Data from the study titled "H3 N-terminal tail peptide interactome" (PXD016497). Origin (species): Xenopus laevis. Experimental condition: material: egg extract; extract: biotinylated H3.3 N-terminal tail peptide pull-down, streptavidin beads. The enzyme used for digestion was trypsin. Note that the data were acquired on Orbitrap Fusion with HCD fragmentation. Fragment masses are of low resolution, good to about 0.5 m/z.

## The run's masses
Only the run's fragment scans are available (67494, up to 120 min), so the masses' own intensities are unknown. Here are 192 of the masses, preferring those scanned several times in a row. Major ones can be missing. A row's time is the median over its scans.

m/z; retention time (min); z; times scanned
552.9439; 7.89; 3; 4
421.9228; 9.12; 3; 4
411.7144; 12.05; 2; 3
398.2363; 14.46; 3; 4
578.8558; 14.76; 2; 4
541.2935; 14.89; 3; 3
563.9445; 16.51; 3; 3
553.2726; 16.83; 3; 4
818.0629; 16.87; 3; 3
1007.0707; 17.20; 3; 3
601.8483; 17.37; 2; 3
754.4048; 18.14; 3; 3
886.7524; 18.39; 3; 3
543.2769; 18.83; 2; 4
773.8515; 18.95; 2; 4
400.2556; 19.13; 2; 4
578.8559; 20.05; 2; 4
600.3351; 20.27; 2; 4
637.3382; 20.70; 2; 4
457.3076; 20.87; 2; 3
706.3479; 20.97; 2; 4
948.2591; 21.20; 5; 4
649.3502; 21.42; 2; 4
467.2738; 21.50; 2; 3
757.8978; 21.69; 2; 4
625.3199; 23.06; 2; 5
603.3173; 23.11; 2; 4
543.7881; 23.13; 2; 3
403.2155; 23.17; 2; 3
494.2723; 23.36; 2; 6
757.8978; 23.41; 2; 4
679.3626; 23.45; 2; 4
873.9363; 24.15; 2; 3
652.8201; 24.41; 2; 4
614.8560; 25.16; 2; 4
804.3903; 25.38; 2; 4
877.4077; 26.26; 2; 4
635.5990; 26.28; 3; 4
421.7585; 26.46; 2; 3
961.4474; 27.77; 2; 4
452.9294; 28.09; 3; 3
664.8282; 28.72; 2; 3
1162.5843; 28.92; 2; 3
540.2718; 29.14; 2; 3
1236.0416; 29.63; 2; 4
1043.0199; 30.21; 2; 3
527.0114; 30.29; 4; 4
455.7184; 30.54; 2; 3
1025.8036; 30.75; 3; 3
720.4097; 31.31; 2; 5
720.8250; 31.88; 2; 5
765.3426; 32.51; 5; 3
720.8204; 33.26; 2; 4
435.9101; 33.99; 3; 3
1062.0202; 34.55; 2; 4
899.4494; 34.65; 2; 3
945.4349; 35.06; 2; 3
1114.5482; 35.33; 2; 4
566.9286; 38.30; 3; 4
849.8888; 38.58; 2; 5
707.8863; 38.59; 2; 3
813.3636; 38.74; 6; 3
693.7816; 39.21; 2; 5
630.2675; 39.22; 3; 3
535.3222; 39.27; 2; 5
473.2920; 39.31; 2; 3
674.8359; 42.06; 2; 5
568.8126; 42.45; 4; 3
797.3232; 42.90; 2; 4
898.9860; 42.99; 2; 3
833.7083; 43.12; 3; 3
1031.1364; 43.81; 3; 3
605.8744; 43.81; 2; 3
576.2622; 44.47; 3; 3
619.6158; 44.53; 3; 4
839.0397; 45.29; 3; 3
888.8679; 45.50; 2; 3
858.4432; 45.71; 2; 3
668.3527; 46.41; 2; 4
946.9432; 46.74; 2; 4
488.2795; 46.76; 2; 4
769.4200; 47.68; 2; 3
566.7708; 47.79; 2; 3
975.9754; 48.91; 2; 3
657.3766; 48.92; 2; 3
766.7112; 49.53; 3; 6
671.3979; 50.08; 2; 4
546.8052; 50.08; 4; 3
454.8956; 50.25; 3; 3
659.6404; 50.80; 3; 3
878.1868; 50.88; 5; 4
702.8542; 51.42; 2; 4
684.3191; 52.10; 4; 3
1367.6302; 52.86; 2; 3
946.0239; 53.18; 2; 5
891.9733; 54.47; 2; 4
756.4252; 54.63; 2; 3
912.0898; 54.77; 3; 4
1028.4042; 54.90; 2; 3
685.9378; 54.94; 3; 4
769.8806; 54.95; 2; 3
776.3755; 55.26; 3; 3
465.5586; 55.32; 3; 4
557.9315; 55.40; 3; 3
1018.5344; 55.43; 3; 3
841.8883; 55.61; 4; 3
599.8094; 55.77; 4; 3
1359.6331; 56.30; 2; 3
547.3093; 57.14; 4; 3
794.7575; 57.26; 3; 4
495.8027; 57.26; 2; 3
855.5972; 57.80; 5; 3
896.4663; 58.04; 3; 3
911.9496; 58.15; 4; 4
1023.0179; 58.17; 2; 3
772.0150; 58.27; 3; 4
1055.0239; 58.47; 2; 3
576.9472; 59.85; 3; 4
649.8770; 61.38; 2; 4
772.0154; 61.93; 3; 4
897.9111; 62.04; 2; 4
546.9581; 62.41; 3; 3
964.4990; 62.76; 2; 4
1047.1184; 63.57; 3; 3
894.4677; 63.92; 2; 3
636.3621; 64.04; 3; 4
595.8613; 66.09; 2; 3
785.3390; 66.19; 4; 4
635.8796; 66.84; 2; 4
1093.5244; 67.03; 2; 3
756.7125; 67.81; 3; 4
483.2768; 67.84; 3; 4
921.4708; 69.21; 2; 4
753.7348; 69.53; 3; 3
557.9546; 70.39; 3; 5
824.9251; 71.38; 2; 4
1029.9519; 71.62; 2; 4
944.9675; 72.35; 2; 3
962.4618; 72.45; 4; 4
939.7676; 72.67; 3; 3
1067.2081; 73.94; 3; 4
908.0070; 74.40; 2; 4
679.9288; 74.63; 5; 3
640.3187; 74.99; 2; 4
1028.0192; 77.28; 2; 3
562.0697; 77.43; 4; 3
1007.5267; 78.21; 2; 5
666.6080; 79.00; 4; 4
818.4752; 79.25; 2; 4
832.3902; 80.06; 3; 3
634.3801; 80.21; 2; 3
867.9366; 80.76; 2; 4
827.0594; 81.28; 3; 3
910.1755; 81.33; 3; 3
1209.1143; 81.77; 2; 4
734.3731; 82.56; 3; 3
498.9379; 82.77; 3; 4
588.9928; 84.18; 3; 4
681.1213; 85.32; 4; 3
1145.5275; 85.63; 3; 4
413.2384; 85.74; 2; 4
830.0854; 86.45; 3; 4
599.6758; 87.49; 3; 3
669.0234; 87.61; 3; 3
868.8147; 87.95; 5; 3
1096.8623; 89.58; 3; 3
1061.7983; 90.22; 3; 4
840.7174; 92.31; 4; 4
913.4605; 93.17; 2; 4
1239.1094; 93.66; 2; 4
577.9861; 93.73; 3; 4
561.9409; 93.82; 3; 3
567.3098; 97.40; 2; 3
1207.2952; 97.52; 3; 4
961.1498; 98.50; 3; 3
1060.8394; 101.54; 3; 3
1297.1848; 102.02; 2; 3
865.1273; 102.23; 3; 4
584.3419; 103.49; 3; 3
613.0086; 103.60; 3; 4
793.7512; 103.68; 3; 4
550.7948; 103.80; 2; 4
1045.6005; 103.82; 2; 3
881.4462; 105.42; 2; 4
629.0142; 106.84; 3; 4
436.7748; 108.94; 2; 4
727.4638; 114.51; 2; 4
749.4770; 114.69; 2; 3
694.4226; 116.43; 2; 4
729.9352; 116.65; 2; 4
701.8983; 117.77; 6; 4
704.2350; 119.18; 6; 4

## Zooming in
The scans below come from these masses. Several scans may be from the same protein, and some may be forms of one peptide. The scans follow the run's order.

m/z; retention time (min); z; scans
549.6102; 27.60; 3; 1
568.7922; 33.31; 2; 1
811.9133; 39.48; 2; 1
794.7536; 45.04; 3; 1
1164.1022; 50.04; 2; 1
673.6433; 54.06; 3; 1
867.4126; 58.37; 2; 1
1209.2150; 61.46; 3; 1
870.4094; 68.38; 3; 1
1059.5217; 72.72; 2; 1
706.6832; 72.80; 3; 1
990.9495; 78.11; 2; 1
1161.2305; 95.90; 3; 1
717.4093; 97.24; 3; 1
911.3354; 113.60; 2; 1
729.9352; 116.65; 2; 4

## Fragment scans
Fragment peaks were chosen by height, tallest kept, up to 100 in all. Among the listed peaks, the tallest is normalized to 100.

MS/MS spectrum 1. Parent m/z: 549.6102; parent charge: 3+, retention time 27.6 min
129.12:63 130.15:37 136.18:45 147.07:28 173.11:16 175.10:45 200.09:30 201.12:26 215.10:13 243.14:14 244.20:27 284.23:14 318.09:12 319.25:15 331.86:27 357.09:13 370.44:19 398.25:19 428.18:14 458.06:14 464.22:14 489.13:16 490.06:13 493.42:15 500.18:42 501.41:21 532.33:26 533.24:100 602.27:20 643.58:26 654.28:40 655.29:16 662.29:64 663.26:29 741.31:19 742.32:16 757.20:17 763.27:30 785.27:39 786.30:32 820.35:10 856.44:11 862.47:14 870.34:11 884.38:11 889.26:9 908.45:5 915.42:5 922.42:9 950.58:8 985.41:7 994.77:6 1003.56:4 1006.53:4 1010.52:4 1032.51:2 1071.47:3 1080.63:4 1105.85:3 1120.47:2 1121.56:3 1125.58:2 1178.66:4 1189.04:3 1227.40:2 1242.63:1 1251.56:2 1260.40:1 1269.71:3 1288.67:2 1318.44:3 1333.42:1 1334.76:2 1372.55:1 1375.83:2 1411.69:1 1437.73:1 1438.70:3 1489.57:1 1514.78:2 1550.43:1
Marked peaks:
| m/z | ion |
|---|---|
| 129.12 | a1 |
| 175.10 | y1 |
| 331.86 | y6^2 |
| 357.09 | a3 |
| 464.22 | y4 |
| 493.42 | b9^2 |
| 500.18 | b4 |
| 533.24 | b10-H2O^2 or b10-NH3^2 |
| 654.28 | b6 |
| 655.29 | b6 isotope |
| 662.29 | y6 |
| 663.26 | y6 isotope |
| 763.27 | y7 |
| 785.27 | b7 |
| 862.47 | y8 |
| 884.38 | b8 |
| 985.41 | b9 |
| 1032.51 | y10-H2O |
| 1375.83 | y13 |
Putative peptide: RDIDPGMVTPTTSTR
Certainty: 0.99
From: Brg1 (smarca4.S, Q4VQ79)

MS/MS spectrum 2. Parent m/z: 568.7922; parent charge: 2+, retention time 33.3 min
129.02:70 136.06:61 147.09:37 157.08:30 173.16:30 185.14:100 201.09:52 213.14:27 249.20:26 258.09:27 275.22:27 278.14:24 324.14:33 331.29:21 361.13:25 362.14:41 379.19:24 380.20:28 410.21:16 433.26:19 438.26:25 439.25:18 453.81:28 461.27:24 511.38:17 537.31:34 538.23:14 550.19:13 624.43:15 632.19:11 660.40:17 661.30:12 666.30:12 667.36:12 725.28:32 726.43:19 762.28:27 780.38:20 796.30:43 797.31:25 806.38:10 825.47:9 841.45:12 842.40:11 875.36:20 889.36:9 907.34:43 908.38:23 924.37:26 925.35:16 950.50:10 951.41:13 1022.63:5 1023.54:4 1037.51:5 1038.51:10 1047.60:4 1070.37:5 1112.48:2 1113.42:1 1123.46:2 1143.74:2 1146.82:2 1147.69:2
Marked peaks:
| m/z | ion |
|---|---|
| 129.02 | y1-H2O |
| 147.09 | y1 |
| 185.14 | a2 |
| 213.14 | b2 |
| 258.09 | y2-NH3 |
| 275.22 | y2 |
| 324.14 | b3-NH3 |
| 537.31 | y4 |
| 538.23 | y4 isotope |
| 725.28 | y6 |
| 726.43 | y6 isotope |
| 796.30 | y7 |
| 797.31 | y7 isotope |
| 907.34 | y8-NH3 |
| 908.38 | y8-NH3 isotope |
| 924.37 | y8 |
| 925.35 | y8 isotope |
| 1037.51 | y9 |
Putative peptide: VIQAGMFDQK
Certainty: 0.98
From: Brg1 (smarca4.S, Q4VQ79)

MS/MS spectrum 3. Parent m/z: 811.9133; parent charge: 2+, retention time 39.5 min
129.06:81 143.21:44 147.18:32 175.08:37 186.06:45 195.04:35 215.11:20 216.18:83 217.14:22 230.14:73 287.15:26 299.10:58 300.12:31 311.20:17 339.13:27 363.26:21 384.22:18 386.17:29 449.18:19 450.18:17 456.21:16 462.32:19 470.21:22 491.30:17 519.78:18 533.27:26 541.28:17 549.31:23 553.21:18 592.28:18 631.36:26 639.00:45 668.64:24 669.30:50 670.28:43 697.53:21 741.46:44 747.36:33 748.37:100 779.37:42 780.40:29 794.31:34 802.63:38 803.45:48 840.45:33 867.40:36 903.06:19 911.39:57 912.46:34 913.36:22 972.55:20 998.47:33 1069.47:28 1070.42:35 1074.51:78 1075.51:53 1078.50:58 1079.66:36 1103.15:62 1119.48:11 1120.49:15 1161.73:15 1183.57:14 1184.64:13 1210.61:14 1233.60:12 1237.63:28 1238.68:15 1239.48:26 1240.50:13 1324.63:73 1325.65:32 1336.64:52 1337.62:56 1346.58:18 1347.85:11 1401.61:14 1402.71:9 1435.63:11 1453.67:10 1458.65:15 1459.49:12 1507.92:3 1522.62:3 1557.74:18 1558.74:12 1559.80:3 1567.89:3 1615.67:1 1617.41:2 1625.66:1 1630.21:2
Marked peaks:
| m/z | ion |
|---|---|
| 129.06 | y1-H2O |
| 143.21 | a2 |
| 147.18 | y1 |
| 299.10 | b3 |
| 363.26 | y3 |
| 386.17 | b4 |
| 456.21 | y9^2 |
| 462.32 | y4 |
| 533.27 | y5 |
| 549.31 | b5 |
| 741.46 | y7 |
| 802.63 | precursor-H2O^2 |
| 840.45 | y8 |
| 911.39 | y9 |
| 912.46 | y9 isotope |
| 1074.51 | y10 |
| 1075.51 | y10 isotope |
| 1237.63 | y11 |
| 1238.68 | y11 isotope |
| 1324.63 | y12 |
| 1325.65 | y12 isotope |
| 1435.63 | y13-NH3 |
| 1458.65 | b14-H2O |
| 1459.49 | b14-H2O isotope |
Putative peptide: GLQSYYAVAHAVSEK
Certainty: 0.99
From: Brg1 (smarca4.S, Q4VQ79)

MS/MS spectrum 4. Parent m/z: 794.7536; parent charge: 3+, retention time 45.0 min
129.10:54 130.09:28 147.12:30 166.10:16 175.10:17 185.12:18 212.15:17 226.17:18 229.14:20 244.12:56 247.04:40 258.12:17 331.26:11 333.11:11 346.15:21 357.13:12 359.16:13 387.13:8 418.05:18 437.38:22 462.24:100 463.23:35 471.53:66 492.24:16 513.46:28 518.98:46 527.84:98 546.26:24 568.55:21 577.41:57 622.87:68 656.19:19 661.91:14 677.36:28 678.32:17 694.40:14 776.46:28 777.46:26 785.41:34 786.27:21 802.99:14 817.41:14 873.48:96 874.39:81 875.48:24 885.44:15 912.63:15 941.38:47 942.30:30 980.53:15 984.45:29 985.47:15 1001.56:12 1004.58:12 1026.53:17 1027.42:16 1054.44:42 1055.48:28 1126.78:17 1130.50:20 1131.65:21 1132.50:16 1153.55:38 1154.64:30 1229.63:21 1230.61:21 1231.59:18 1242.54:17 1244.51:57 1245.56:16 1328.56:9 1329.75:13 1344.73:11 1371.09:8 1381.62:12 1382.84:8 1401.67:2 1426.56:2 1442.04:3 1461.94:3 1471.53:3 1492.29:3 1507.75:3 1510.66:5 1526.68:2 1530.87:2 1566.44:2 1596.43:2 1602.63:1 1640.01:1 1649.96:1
Marked peaks:
| m/z | ion |
|---|---|
| 129.10 | y1-H2O |
| 147.12 | y1 |
| 166.10 | y3^2 |
| 258.12 | b2 |
| 331.26 | y3 |
| 437.38 | y8^2 |
| 471.53 | b8^2 |
| 527.84 | b9^2 |
| 546.26 | y5 |
| 577.41 | b10^2 |
| 677.36 | y6 |
| 776.46 | y7 |
| 873.48 | y8 |
| 941.38 | b8 |
| 942.30 | b8 isotope |
| 1001.56 | y9 |
| 1026.53 | b18^2 or a9 |
| 1054.44 | b9 |
| 1055.48 | b9 isotope |
| 1130.50 | y10 |
| 1153.55 | b10 |
| 1154.64 | b10 isotope |
| 1229.63 | y11 |
| 1381.62 | b12 |
Putative peptide: QERPQSTNIVVEQPVMQSAIK
Certainty: 0.99
From: a variant or close relative of Zinc finger protein 638 isoform X1 (znf638.S, A0A8J1M0N6)

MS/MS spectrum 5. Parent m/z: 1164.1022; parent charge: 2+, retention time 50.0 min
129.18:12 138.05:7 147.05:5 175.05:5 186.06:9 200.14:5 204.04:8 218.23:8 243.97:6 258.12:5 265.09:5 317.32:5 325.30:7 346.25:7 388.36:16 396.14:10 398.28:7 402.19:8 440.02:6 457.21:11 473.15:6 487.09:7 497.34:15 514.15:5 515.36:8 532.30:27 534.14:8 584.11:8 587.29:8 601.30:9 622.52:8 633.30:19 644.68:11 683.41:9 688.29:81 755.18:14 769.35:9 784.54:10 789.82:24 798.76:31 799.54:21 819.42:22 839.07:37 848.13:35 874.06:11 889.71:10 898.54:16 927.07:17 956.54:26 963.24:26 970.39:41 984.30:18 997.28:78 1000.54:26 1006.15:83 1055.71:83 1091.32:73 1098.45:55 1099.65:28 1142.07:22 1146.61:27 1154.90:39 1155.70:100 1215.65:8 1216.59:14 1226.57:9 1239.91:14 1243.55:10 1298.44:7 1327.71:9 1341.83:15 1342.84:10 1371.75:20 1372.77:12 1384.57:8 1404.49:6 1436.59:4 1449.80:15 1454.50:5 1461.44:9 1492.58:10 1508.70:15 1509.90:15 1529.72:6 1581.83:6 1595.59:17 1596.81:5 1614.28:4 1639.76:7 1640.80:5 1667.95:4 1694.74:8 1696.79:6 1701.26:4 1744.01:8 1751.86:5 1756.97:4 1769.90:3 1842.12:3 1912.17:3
Marked peaks:
| m/z | ion |
|---|---|
| 129.18 | y1-H2O |
| 147.05 | y1 |
| 200.14 | y2-H2O |
| 218.23 | y2 |
| 317.32 | y3 |
| 388.36 | y4 |
| 402.19 | b4 |
| 457.21 | y5-H2O |
| 497.34 | b5-H2O |
| 515.36 | b5 |
| 532.30 | y6 |
| 633.30 | y7 |
| 755.18 | b14^2 |
| 798.76 | y16^2 or b15^2 |
| 819.42 | y9 |
| 839.07 | b16-H2O^2 |
| 848.13 | b16^2 |
| 927.07 | b18^2 |
| 956.54 | y10 |
| 970.39 | b19^2 |
| 1000.54 | b9 |
| 1006.15 | b20^2 |
| 1055.71 | b21^2 |
| 1091.32 | b22^2 |
| 1154.90 | precursor-H2O^2 |
| 1215.65 | a12 |
| 1226.57 | y13 |
| 1243.55 | b12 |
| 1327.71 | y14 |
| 1371.75 | b13 |
| 1372.77 | b13 isotope |
| 1508.70 | b14 |
| 1509.90 | b14 isotope |
| 1694.74 | b16 |
Putative peptide: [Acetyl]-SGQSITDRITAAQHSVTGSAVAK
Certainty: 0.99
From: Phosphatidylinositol-binding clathrin assembly protein (picalml.L, A0A8J1LHX3)

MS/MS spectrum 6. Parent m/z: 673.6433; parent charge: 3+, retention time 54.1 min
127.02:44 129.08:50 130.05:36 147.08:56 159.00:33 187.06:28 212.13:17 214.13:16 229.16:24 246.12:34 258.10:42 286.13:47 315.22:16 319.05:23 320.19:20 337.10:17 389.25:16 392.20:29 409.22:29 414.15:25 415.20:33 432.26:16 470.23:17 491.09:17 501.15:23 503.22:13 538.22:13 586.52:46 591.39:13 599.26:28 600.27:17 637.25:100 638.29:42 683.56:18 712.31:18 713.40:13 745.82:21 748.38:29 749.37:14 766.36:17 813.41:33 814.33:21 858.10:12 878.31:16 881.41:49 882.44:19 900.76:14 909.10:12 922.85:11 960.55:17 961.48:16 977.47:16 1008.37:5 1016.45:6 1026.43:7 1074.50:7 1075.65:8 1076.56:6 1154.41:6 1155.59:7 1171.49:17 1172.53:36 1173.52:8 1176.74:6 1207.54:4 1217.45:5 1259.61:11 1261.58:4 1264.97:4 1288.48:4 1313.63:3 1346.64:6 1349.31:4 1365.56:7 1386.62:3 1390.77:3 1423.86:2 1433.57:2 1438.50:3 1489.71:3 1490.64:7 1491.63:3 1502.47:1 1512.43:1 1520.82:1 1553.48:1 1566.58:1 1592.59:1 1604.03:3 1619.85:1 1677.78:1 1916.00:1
Marked peaks: nothing assigned
Putative peptide: no confident match

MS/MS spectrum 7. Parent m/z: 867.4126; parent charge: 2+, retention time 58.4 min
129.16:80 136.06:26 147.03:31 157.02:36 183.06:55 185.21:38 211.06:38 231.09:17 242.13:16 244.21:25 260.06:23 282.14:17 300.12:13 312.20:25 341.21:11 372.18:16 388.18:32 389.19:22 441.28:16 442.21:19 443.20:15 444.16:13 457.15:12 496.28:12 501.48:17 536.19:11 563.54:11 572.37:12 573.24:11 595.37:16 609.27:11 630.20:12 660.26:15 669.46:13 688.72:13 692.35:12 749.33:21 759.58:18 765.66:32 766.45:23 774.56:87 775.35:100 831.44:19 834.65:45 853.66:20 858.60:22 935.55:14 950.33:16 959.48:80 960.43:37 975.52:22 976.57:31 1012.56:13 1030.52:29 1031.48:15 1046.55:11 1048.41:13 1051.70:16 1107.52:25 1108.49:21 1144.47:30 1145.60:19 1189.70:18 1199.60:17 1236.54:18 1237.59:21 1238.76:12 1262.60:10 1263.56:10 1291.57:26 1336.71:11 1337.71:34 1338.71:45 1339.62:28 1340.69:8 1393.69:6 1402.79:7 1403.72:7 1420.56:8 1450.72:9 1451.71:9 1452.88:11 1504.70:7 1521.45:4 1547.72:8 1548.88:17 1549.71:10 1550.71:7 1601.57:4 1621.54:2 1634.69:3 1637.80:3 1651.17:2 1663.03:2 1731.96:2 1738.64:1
Marked peaks:
| m/z | ion |
|---|---|
| 157.02 | a2 or y1-H2O |
| 185.21 | b2 |
| 442.21 | y4-H2O |
| 572.37 | b5-H2O or y5-NH3 |
| 692.35 | y6 |
| 749.33 | y7 |
| 775.35 | b7 |
| 858.60 | precursor-H2O^2 |
| 959.48 | y9 |
| 960.43 | y9 isotope |
| 1030.52 | y10 |
| 1031.48 | y10 isotope |
| 1144.47 | y11 |
| 1291.57 | y12 |
| 1402.79 | y13-H2O |
| 1420.56 | y13 |
| 1549.71 | y14 |
| 1550.71 | y14 isotope |
Putative peptide: LAEEFNAPIGCEEGVR
Certainty: 0.99
From: Exonuclease 3'-5' domain-containing protein 2 (exd2.L, A0A1L8FAS3)

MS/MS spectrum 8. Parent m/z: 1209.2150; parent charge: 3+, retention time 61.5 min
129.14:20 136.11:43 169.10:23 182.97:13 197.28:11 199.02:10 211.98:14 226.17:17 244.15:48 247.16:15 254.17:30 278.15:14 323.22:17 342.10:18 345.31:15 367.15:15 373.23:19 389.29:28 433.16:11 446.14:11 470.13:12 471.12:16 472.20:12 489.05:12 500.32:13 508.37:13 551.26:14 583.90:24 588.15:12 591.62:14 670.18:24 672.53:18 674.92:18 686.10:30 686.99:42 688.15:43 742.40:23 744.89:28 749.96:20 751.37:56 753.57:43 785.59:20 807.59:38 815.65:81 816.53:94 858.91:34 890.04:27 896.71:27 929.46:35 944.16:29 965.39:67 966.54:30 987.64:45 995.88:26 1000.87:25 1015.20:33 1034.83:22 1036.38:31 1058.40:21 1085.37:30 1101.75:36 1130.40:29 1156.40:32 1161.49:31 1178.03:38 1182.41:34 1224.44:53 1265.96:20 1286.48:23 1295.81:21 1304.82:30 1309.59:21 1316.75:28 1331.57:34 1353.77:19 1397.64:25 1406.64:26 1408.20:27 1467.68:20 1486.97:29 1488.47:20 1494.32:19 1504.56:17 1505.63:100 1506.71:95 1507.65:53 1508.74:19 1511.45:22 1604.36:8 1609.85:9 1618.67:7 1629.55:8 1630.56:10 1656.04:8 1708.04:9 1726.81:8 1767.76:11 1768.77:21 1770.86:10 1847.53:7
Marked peaks:
| m/z | ion |
|---|---|
| 129.14 | y1-H2O |
| 136.11 | Y immonium |
| 244.15 | b2 |
| 588.15 | b5 |
| 670.18 | b6-NH3 |
| 686.99 | b12^2 |
| 751.37 | b13^2 |
| 753.57 | y13^2 |
| 815.65 | b14^2 |
| 929.46 | b8 |
| 965.39 | y8 |
| 966.54 | y8 isotope |
| 1036.38 | y9 |
| 1058.40 | b9 |
| 1286.48 | b22-H2O^2 |
| 1295.81 | b22^2 |
| 1331.57 | b23^2 |
| 1505.63 | y13 |
| 1506.71 | y13 isotope |
| 1618.67 | y14 |
| 1630.56 | b14 |
| 1726.81 | b15-NH3 |
Putative peptide: NETDQVNKEANEEEIYTIPNEEAPTFENETK
Certainty: 0.90
From: Zinc finger protein 638 isoform X1 (znf638.S, A0A8J1M0N6)

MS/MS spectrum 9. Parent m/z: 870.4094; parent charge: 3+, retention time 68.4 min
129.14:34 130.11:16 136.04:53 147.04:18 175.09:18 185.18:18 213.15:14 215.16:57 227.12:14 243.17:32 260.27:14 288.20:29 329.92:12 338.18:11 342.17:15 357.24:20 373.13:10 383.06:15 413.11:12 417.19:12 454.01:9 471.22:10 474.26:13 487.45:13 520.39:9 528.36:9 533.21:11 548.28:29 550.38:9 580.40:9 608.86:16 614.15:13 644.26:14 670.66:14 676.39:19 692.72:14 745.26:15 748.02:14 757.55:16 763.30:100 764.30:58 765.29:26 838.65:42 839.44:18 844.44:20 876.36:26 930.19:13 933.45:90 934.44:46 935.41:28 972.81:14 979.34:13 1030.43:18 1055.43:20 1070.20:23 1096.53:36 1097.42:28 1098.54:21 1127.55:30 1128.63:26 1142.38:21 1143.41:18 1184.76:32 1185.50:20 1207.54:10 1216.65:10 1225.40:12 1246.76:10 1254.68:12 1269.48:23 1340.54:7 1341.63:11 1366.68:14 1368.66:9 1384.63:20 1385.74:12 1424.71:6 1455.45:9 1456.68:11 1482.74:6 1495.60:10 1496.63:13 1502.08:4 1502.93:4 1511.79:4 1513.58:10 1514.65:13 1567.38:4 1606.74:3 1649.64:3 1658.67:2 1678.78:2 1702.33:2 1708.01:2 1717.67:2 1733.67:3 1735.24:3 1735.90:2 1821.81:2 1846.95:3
Marked peaks:
| m/z | ion |
|---|---|
| 136.04 | Y immonium |
| 175.09 | y1 |
| 215.16 | a2 |
| 243.17 | b2 |
| 288.20 | y2 |
| 338.18 | b3-H2O |
| 417.19 | y3 |
| 471.22 | b4 |
| 528.36 | b9^2 |
| 548.28 | y4 |
| 670.66 | y11^2 |
| 676.39 | y5 |
| 692.72 | b12^2 |
| 757.55 | b13^2 |
| 763.30 | y6 |
| 764.30 | y6 isotope |
| 838.65 | b14^2 |
| 876.36 | y7 |
| 933.45 | y8 |
| 934.44 | y8 isotope |
| 1055.43 | b9 |
| 1070.20 | y18^2 |
| 1096.53 | y9 |
| 1097.42 | y9 isotope |
| 1127.55 | y19^2 |
| 1207.54 | y10-H2O |
| 1269.48 | b11 |
| 1340.54 | y11 |
| 1384.63 | b12 |
| 1385.74 | b12 isotope |
| 1495.60 | b13-H2O |
| 1496.63 | b13-NH3 |
| 1513.58 | b13 |
| 1658.67 | b14-H2O |
| 1733.67 | b15 |
| 1846.95 | b16 |
Putative peptide: ELIDNARQDVDDEYGISQMEIR
Certainty: 0.99
From: Brg1 (smarca4.S, Q4VQ79)

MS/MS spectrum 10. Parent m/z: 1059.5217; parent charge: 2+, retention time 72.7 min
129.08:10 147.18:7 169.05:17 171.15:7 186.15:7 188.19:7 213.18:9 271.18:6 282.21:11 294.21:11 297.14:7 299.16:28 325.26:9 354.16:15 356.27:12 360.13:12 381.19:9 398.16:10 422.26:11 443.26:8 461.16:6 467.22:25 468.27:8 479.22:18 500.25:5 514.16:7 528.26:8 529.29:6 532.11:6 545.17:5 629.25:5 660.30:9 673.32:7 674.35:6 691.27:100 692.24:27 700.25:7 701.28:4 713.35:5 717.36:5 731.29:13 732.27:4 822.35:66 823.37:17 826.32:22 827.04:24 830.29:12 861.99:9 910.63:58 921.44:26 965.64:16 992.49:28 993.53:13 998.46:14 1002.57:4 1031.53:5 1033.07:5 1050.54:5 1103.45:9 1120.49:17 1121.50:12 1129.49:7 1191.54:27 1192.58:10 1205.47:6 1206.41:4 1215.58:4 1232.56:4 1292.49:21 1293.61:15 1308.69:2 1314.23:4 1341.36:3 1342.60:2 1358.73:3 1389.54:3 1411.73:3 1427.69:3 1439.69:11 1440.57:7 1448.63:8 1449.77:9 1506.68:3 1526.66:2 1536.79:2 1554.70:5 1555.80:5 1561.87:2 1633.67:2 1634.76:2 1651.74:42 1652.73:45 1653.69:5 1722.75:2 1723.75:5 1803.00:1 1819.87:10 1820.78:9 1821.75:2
Marked peaks:
| m/z | ion |
|---|---|
| 129.08 | y1-H2O |
| 147.18 | y1 |
| 171.15 | b2 |
| 271.18 | a3 |
| 282.21 | b3-NH3 |
| 294.21 | y2 |
| 299.16 | b3 |
| 422.26 | y3 |
| 461.16 | y4-H2O |
| 467.22 | b5 |
| 468.27 | b5 isotope |
| 479.22 | y4 |
| 673.32 | y6-H2O |
| 691.27 | y6 |
| 692.24 | y6 isotope |
| 822.35 | y7 |
| 823.37 | y7 isotope |
| 826.32 | b8 or y15^2 |
| 861.99 | y16^2 |
| 910.63 | y17^2 |
| 921.44 | y8 |
| 965.64 | y18-H2O^2 |
| 992.49 | y9 |
| 993.53 | y9 isotope |
| 998.46 | b10 |
| 1050.54 | precursor-H2O^2 |
| 1103.45 | y10-NH3 |
| 1120.49 | y10 |
| 1121.50 | y10 isotope |
| 1191.54 | y11 |
| 1192.58 | y11 isotope |
| 1292.49 | y12 |
| 1293.61 | y12 isotope |
| 1427.69 | b14 |
| 1439.69 | y13 |
| 1440.57 | y13 isotope |
| 1506.68 | b15-H2O |
| 1536.79 | y14-H2O |
| 1554.70 | y14 |
| 1555.80 | y14 isotope |
| 1633.67 | y15-H2O |
| 1651.74 | y15 |
| 1652.73 | y15 isotope |
| 1722.75 | y16 |
| 1819.87 | y17 |
| 1820.78 | y17 isotope |
Putative peptide: IGQPAPDFTAQAVMPDGQFK
Certainty: 0.99
From: thioredoxin-dependent peroxiredoxin (prdx1.S, Q6GQB3)

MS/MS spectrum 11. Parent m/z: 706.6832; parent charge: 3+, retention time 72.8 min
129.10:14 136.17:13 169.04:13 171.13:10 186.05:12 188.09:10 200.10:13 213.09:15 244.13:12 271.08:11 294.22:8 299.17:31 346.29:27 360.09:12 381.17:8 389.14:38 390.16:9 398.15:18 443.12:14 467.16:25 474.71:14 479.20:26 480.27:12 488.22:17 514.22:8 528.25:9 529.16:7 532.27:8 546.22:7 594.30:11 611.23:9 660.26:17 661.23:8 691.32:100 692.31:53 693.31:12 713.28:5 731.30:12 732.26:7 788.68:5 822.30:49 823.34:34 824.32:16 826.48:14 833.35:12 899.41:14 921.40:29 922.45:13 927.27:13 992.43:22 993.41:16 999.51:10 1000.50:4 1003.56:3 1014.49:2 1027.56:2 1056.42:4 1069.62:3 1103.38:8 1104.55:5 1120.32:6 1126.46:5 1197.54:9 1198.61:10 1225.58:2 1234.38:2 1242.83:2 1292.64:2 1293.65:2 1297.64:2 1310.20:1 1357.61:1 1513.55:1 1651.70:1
The same neutral mass as scan 10, in a different charge state and at about the same time. The peaks in common include scan 10's y2, y4, y6, y7, y8, y9, y12 and y15.
Marked peaks:
| m/z | ion |
|---|---|
| 129.10 | y1-H2O |
| 171.13 | b2 |
| 271.08 | a3 |
| 294.22 | y2 |
| 299.17 | b3 |
| 346.29 | y6^2 |
| 467.16 | b5 |
| 479.20 | y4 |
| 546.22 | b6-H2O |
| 594.30 | y5 |
| 691.32 | y6 |
| 692.31 | y6 isotope |
| 822.30 | y7 |
| 826.48 | y15^2 or b8 |
| 899.41 | a9 |
| 921.40 | y8 |
| 922.45 | y8 isotope |
| 927.27 | b9 |
| 992.43 | y9 |
| 993.41 | y9 isotope |
| 1103.38 | y10-NH3 |
| 1104.55 | y10-NH3 isotope |
| 1126.46 | b11 |
| 1197.54 | b12 |
| 1292.64 | y12 |
| 1651.70 | y15 |
Putative peptide: IGQPAPDFTAQAVMPDGQFK
Certainty: 0.99
From: thioredoxin-dependent peroxiredoxin (prdx1.S, Q6GQB3)

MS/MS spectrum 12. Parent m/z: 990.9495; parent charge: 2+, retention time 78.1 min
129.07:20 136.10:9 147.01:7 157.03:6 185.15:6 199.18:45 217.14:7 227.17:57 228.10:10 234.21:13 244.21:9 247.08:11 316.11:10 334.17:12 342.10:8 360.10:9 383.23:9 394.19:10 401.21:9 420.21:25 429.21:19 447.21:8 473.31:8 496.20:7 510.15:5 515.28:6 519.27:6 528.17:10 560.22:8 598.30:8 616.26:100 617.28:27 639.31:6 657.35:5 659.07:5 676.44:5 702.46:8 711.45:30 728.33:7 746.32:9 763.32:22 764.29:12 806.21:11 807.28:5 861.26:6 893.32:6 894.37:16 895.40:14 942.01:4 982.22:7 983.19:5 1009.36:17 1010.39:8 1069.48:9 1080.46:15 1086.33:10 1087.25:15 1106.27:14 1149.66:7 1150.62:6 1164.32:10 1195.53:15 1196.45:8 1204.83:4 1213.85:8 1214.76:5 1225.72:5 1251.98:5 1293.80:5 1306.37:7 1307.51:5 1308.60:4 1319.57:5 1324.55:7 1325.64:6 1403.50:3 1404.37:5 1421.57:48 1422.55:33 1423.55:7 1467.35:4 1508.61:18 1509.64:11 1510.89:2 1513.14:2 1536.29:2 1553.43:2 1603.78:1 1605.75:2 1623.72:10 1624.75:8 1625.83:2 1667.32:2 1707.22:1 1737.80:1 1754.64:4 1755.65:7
Marked peaks:
| m/z | ion |
|---|---|
| 129.07 | y1-H2O |
| 147.01 | y1 |
| 199.18 | a2 |
| 217.14 | y2-NH3 |
| 227.17 | b2 |
| 234.21 | y2 |
| 420.21 | y4 |
| 473.31 | b4 |
| 496.20 | y9-H2O^2 |
| 519.27 | y5 |
| 560.22 | b5 |
| 598.30 | y6-H2O or y11^2 |
| 616.26 | y6 |
| 617.28 | y6 isotope |
| 639.31 | b6-H2O |
| 657.35 | b6 |
| 711.45 | y13^2 |
| 746.32 | y7-NH3 |
| 763.32 | y7 |
| 764.29 | y7 isotope |
| 894.37 | y8 |
| 1009.36 | y9 |
| 1010.39 | y9 isotope |
| 1069.48 | b10-H2O |
| 1080.46 | y10 |
| 1195.53 | y11 |
| 1196.45 | y11 isotope |
| 1324.55 | y12 |
| 1325.64 | y12 isotope |
| 1403.50 | y13-H2O |
| 1421.57 | y13 |
| 1422.55 | y13 isotope |
| 1508.61 | y14 |
| 1509.64 | y14 isotope |
| 1605.75 | y15-H2O |
| 1623.72 | y15 |
| 1624.75 | y15 isotope |
| 1754.64 | y16 |
Putative peptide: ILMDSPEDADMFPVGESK
Certainty: 0.99
From: 5'-AMP-activated protein kinase subunit beta-1 (XELAEV_18010445mg, A0A974DU68)

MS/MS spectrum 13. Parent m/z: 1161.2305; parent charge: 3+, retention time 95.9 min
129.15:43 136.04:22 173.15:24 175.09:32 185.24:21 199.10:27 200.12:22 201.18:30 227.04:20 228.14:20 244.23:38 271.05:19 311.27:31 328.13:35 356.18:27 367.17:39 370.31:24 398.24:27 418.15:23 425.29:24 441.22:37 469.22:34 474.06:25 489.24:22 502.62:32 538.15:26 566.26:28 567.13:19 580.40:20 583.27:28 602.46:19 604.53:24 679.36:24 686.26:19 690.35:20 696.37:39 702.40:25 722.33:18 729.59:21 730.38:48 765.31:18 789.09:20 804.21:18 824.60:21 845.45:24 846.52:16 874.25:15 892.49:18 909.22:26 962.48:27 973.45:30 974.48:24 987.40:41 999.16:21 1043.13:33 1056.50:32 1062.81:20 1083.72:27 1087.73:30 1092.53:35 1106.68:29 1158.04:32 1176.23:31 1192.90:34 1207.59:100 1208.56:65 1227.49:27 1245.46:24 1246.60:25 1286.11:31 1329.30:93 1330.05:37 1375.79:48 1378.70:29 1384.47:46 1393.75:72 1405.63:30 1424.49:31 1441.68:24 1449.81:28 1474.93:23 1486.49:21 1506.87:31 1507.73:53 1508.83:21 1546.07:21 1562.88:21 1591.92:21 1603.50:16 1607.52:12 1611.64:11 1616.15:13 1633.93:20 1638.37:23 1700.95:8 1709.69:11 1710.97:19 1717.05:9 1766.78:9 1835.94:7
Marked peaks:
| m/z | ion |
|---|---|
| 129.15 | b2 |
| 175.09 | y1 |
| 356.18 | b5 |
| 418.15 | y3 |
| 469.22 | b6 |
| 489.24 | y4 |
| 566.26 | b7-NH3 |
| 583.27 | b7 |
| 604.53 | y10^2 |
| 679.36 | b8-NH3 |
| 696.37 | b8 |
| 730.38 | y6 |
| 824.60 | b9 |
| 845.45 | y7 |
| 846.52 | y7 isotope |
| 973.45 | y8 |
| 974.48 | y8 isotope |
| 987.40 | b20^2 |
| 1043.13 | y17^2 |
| 1092.53 | y18^2 |
| 1192.90 | y20^2 |
| 1207.59 | y10 |
| 1208.56 | y10 isotope |
| 1329.30 | y23^2 |
| 1378.70 | b15-H2O |
| 1449.81 | y25^2 |
| 1506.87 | y26^2 |
| 1507.73 | y12 |
| 1508.83 | y12 isotope |
| 1591.92 | y28^2 |
| 1709.69 | y14 |
Putative peptide: AGGLGLNLQSADTVVIFDSDWNPHQDLQAQDR via the M+1 peak
Certainty: 0.75
Other contenders: AGGLGLNLQSADTVVIFDSDWN[Deamidated]PHQDLQAQDR 0.05
From: Brg1 (smarca4.S, Q4VQ79), if the peptide is right

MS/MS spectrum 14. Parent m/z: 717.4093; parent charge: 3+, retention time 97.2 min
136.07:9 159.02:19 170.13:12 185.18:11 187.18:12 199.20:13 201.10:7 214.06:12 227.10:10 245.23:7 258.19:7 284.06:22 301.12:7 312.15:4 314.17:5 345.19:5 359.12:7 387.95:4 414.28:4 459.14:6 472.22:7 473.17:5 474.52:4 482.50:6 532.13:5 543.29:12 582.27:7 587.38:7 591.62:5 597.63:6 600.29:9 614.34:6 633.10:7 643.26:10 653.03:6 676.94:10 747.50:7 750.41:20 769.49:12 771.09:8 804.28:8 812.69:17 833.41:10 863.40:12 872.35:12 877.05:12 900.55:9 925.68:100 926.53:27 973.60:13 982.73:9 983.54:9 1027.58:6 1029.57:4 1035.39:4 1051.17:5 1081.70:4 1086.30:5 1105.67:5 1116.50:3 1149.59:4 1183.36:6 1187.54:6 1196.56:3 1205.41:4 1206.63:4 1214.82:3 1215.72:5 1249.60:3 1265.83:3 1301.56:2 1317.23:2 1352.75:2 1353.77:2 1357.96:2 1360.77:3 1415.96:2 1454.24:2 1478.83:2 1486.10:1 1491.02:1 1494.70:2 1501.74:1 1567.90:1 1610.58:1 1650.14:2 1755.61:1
Marked peaks:
| m/z | ion |
|---|---|
| 159.02 | W immonium |
| 284.06 | b2-NH3 |
| 301.12 | b2 |
| 359.12 | y3 |
| 472.22 | y4 |
| 543.29 | y5 |
| 614.34 | b5 |
| 769.49 | y7 |
| 804.28 | b14^2 or y15-NH3^2 |
| 812.69 | y15^2 |
| 877.05 | y16^2 |
| 925.68 | y17^2 |
| 973.60 | y18-H2O^2 |
| 982.73 | y18^2 |
| 1494.70 | b13 |
Putative peptide: WNPESSLRNPTVLIALLAR
Certainty: 0.99
From: Procollagen galactosyltransferase 1-A (colgalt1-a, A0JPH3)

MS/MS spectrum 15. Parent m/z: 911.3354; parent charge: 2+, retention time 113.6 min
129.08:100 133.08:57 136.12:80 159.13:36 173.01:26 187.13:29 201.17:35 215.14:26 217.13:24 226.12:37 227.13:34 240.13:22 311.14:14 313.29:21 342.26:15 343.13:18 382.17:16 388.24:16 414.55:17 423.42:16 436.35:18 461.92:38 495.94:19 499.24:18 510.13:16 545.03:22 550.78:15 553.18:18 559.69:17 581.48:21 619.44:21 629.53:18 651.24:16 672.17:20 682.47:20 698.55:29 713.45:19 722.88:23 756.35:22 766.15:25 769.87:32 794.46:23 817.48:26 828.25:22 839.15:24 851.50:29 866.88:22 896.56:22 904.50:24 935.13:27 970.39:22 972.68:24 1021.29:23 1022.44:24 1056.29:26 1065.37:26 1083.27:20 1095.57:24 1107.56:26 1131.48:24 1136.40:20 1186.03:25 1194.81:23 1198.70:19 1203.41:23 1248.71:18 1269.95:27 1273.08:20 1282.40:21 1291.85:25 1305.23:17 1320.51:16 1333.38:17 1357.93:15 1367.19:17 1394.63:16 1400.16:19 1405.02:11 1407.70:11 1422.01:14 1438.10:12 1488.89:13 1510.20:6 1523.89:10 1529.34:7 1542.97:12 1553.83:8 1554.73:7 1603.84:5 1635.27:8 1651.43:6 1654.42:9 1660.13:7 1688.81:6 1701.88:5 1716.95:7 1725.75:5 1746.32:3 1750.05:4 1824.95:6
Marked peaks: nothing assigned
Putative peptide: no reliable match

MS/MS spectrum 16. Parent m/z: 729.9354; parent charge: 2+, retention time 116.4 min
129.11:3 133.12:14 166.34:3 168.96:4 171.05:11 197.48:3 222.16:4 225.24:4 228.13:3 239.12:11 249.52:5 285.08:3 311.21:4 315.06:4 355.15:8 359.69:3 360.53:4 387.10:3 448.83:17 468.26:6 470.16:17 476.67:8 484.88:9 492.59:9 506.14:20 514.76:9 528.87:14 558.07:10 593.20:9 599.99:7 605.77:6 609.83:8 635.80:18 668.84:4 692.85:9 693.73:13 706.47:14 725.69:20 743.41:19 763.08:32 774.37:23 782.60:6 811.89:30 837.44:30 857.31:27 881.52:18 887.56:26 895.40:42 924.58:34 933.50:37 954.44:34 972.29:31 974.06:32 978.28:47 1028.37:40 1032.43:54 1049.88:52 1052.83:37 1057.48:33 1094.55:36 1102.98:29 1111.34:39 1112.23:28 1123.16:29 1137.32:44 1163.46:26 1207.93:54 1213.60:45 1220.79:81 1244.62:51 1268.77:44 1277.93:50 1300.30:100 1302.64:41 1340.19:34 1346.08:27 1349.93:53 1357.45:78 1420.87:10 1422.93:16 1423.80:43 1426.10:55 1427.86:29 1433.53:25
Marked peaks: nothing assigned
Putative peptide: no peptide assigned

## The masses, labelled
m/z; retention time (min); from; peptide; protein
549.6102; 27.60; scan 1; RDIDPGMVTPTTSTR; smarca4.S
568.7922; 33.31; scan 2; VIQAGMFDQK; smarca4.S
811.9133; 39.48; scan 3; GLQSYYAVAHAVSEK; smarca4.S
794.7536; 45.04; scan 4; QERPQSTNIVVEQPVMQSAIK; a variant or close relative of znf638.S
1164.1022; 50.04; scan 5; [Acetyl]-SGQSITDRITAAQHSVTGSAVAK; picalml.L
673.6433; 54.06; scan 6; not assigned; -
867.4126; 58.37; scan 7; LAEEFNAPIGCEEGVR; exd2.L
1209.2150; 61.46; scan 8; NETDQVNKEANEEEIYTIPNEEAPTFENETK; znf638.S
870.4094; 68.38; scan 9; ELIDNARQDVDDEYGISQMEIR; smarca4.S
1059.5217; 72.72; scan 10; IGQPAPDFTAQAVMPDGQFK; prdx1.S
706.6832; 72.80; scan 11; IGQPAPDFTAQAVMPDGQFK; prdx1.S
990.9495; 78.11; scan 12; ILMDSPEDADMFPVGESK; 5'-AMP-activated protein kinase subunit beta-1 (A0A974DU68)
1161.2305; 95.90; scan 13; AGGLGLNLQSADTVVIFDSDWNPHQDLQAQDR via the M+1 peak (uncertain); smarca4.S, if the peptide is right
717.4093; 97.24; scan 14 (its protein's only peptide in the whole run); WNPESSLRNPTVLIALLAR; colgalt1-a (rests on one peptide)
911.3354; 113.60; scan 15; not assigned; -
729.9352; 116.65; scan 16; not assigned; -

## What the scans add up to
- Scans 1, 2, 3 and 9: 4 peptides of Brg1 (smarca4.S, Q4VQ79). These scans cover residues 690-726, 1213-1222 and 1367-1381 of its 1600 residues. Scan 13 may belong here too.
- Scans 4 and 8: 2 peptides of Zinc finger protein 638 isoform X1 (znf638.S, A0A8J1M0N6) or of its close relatives.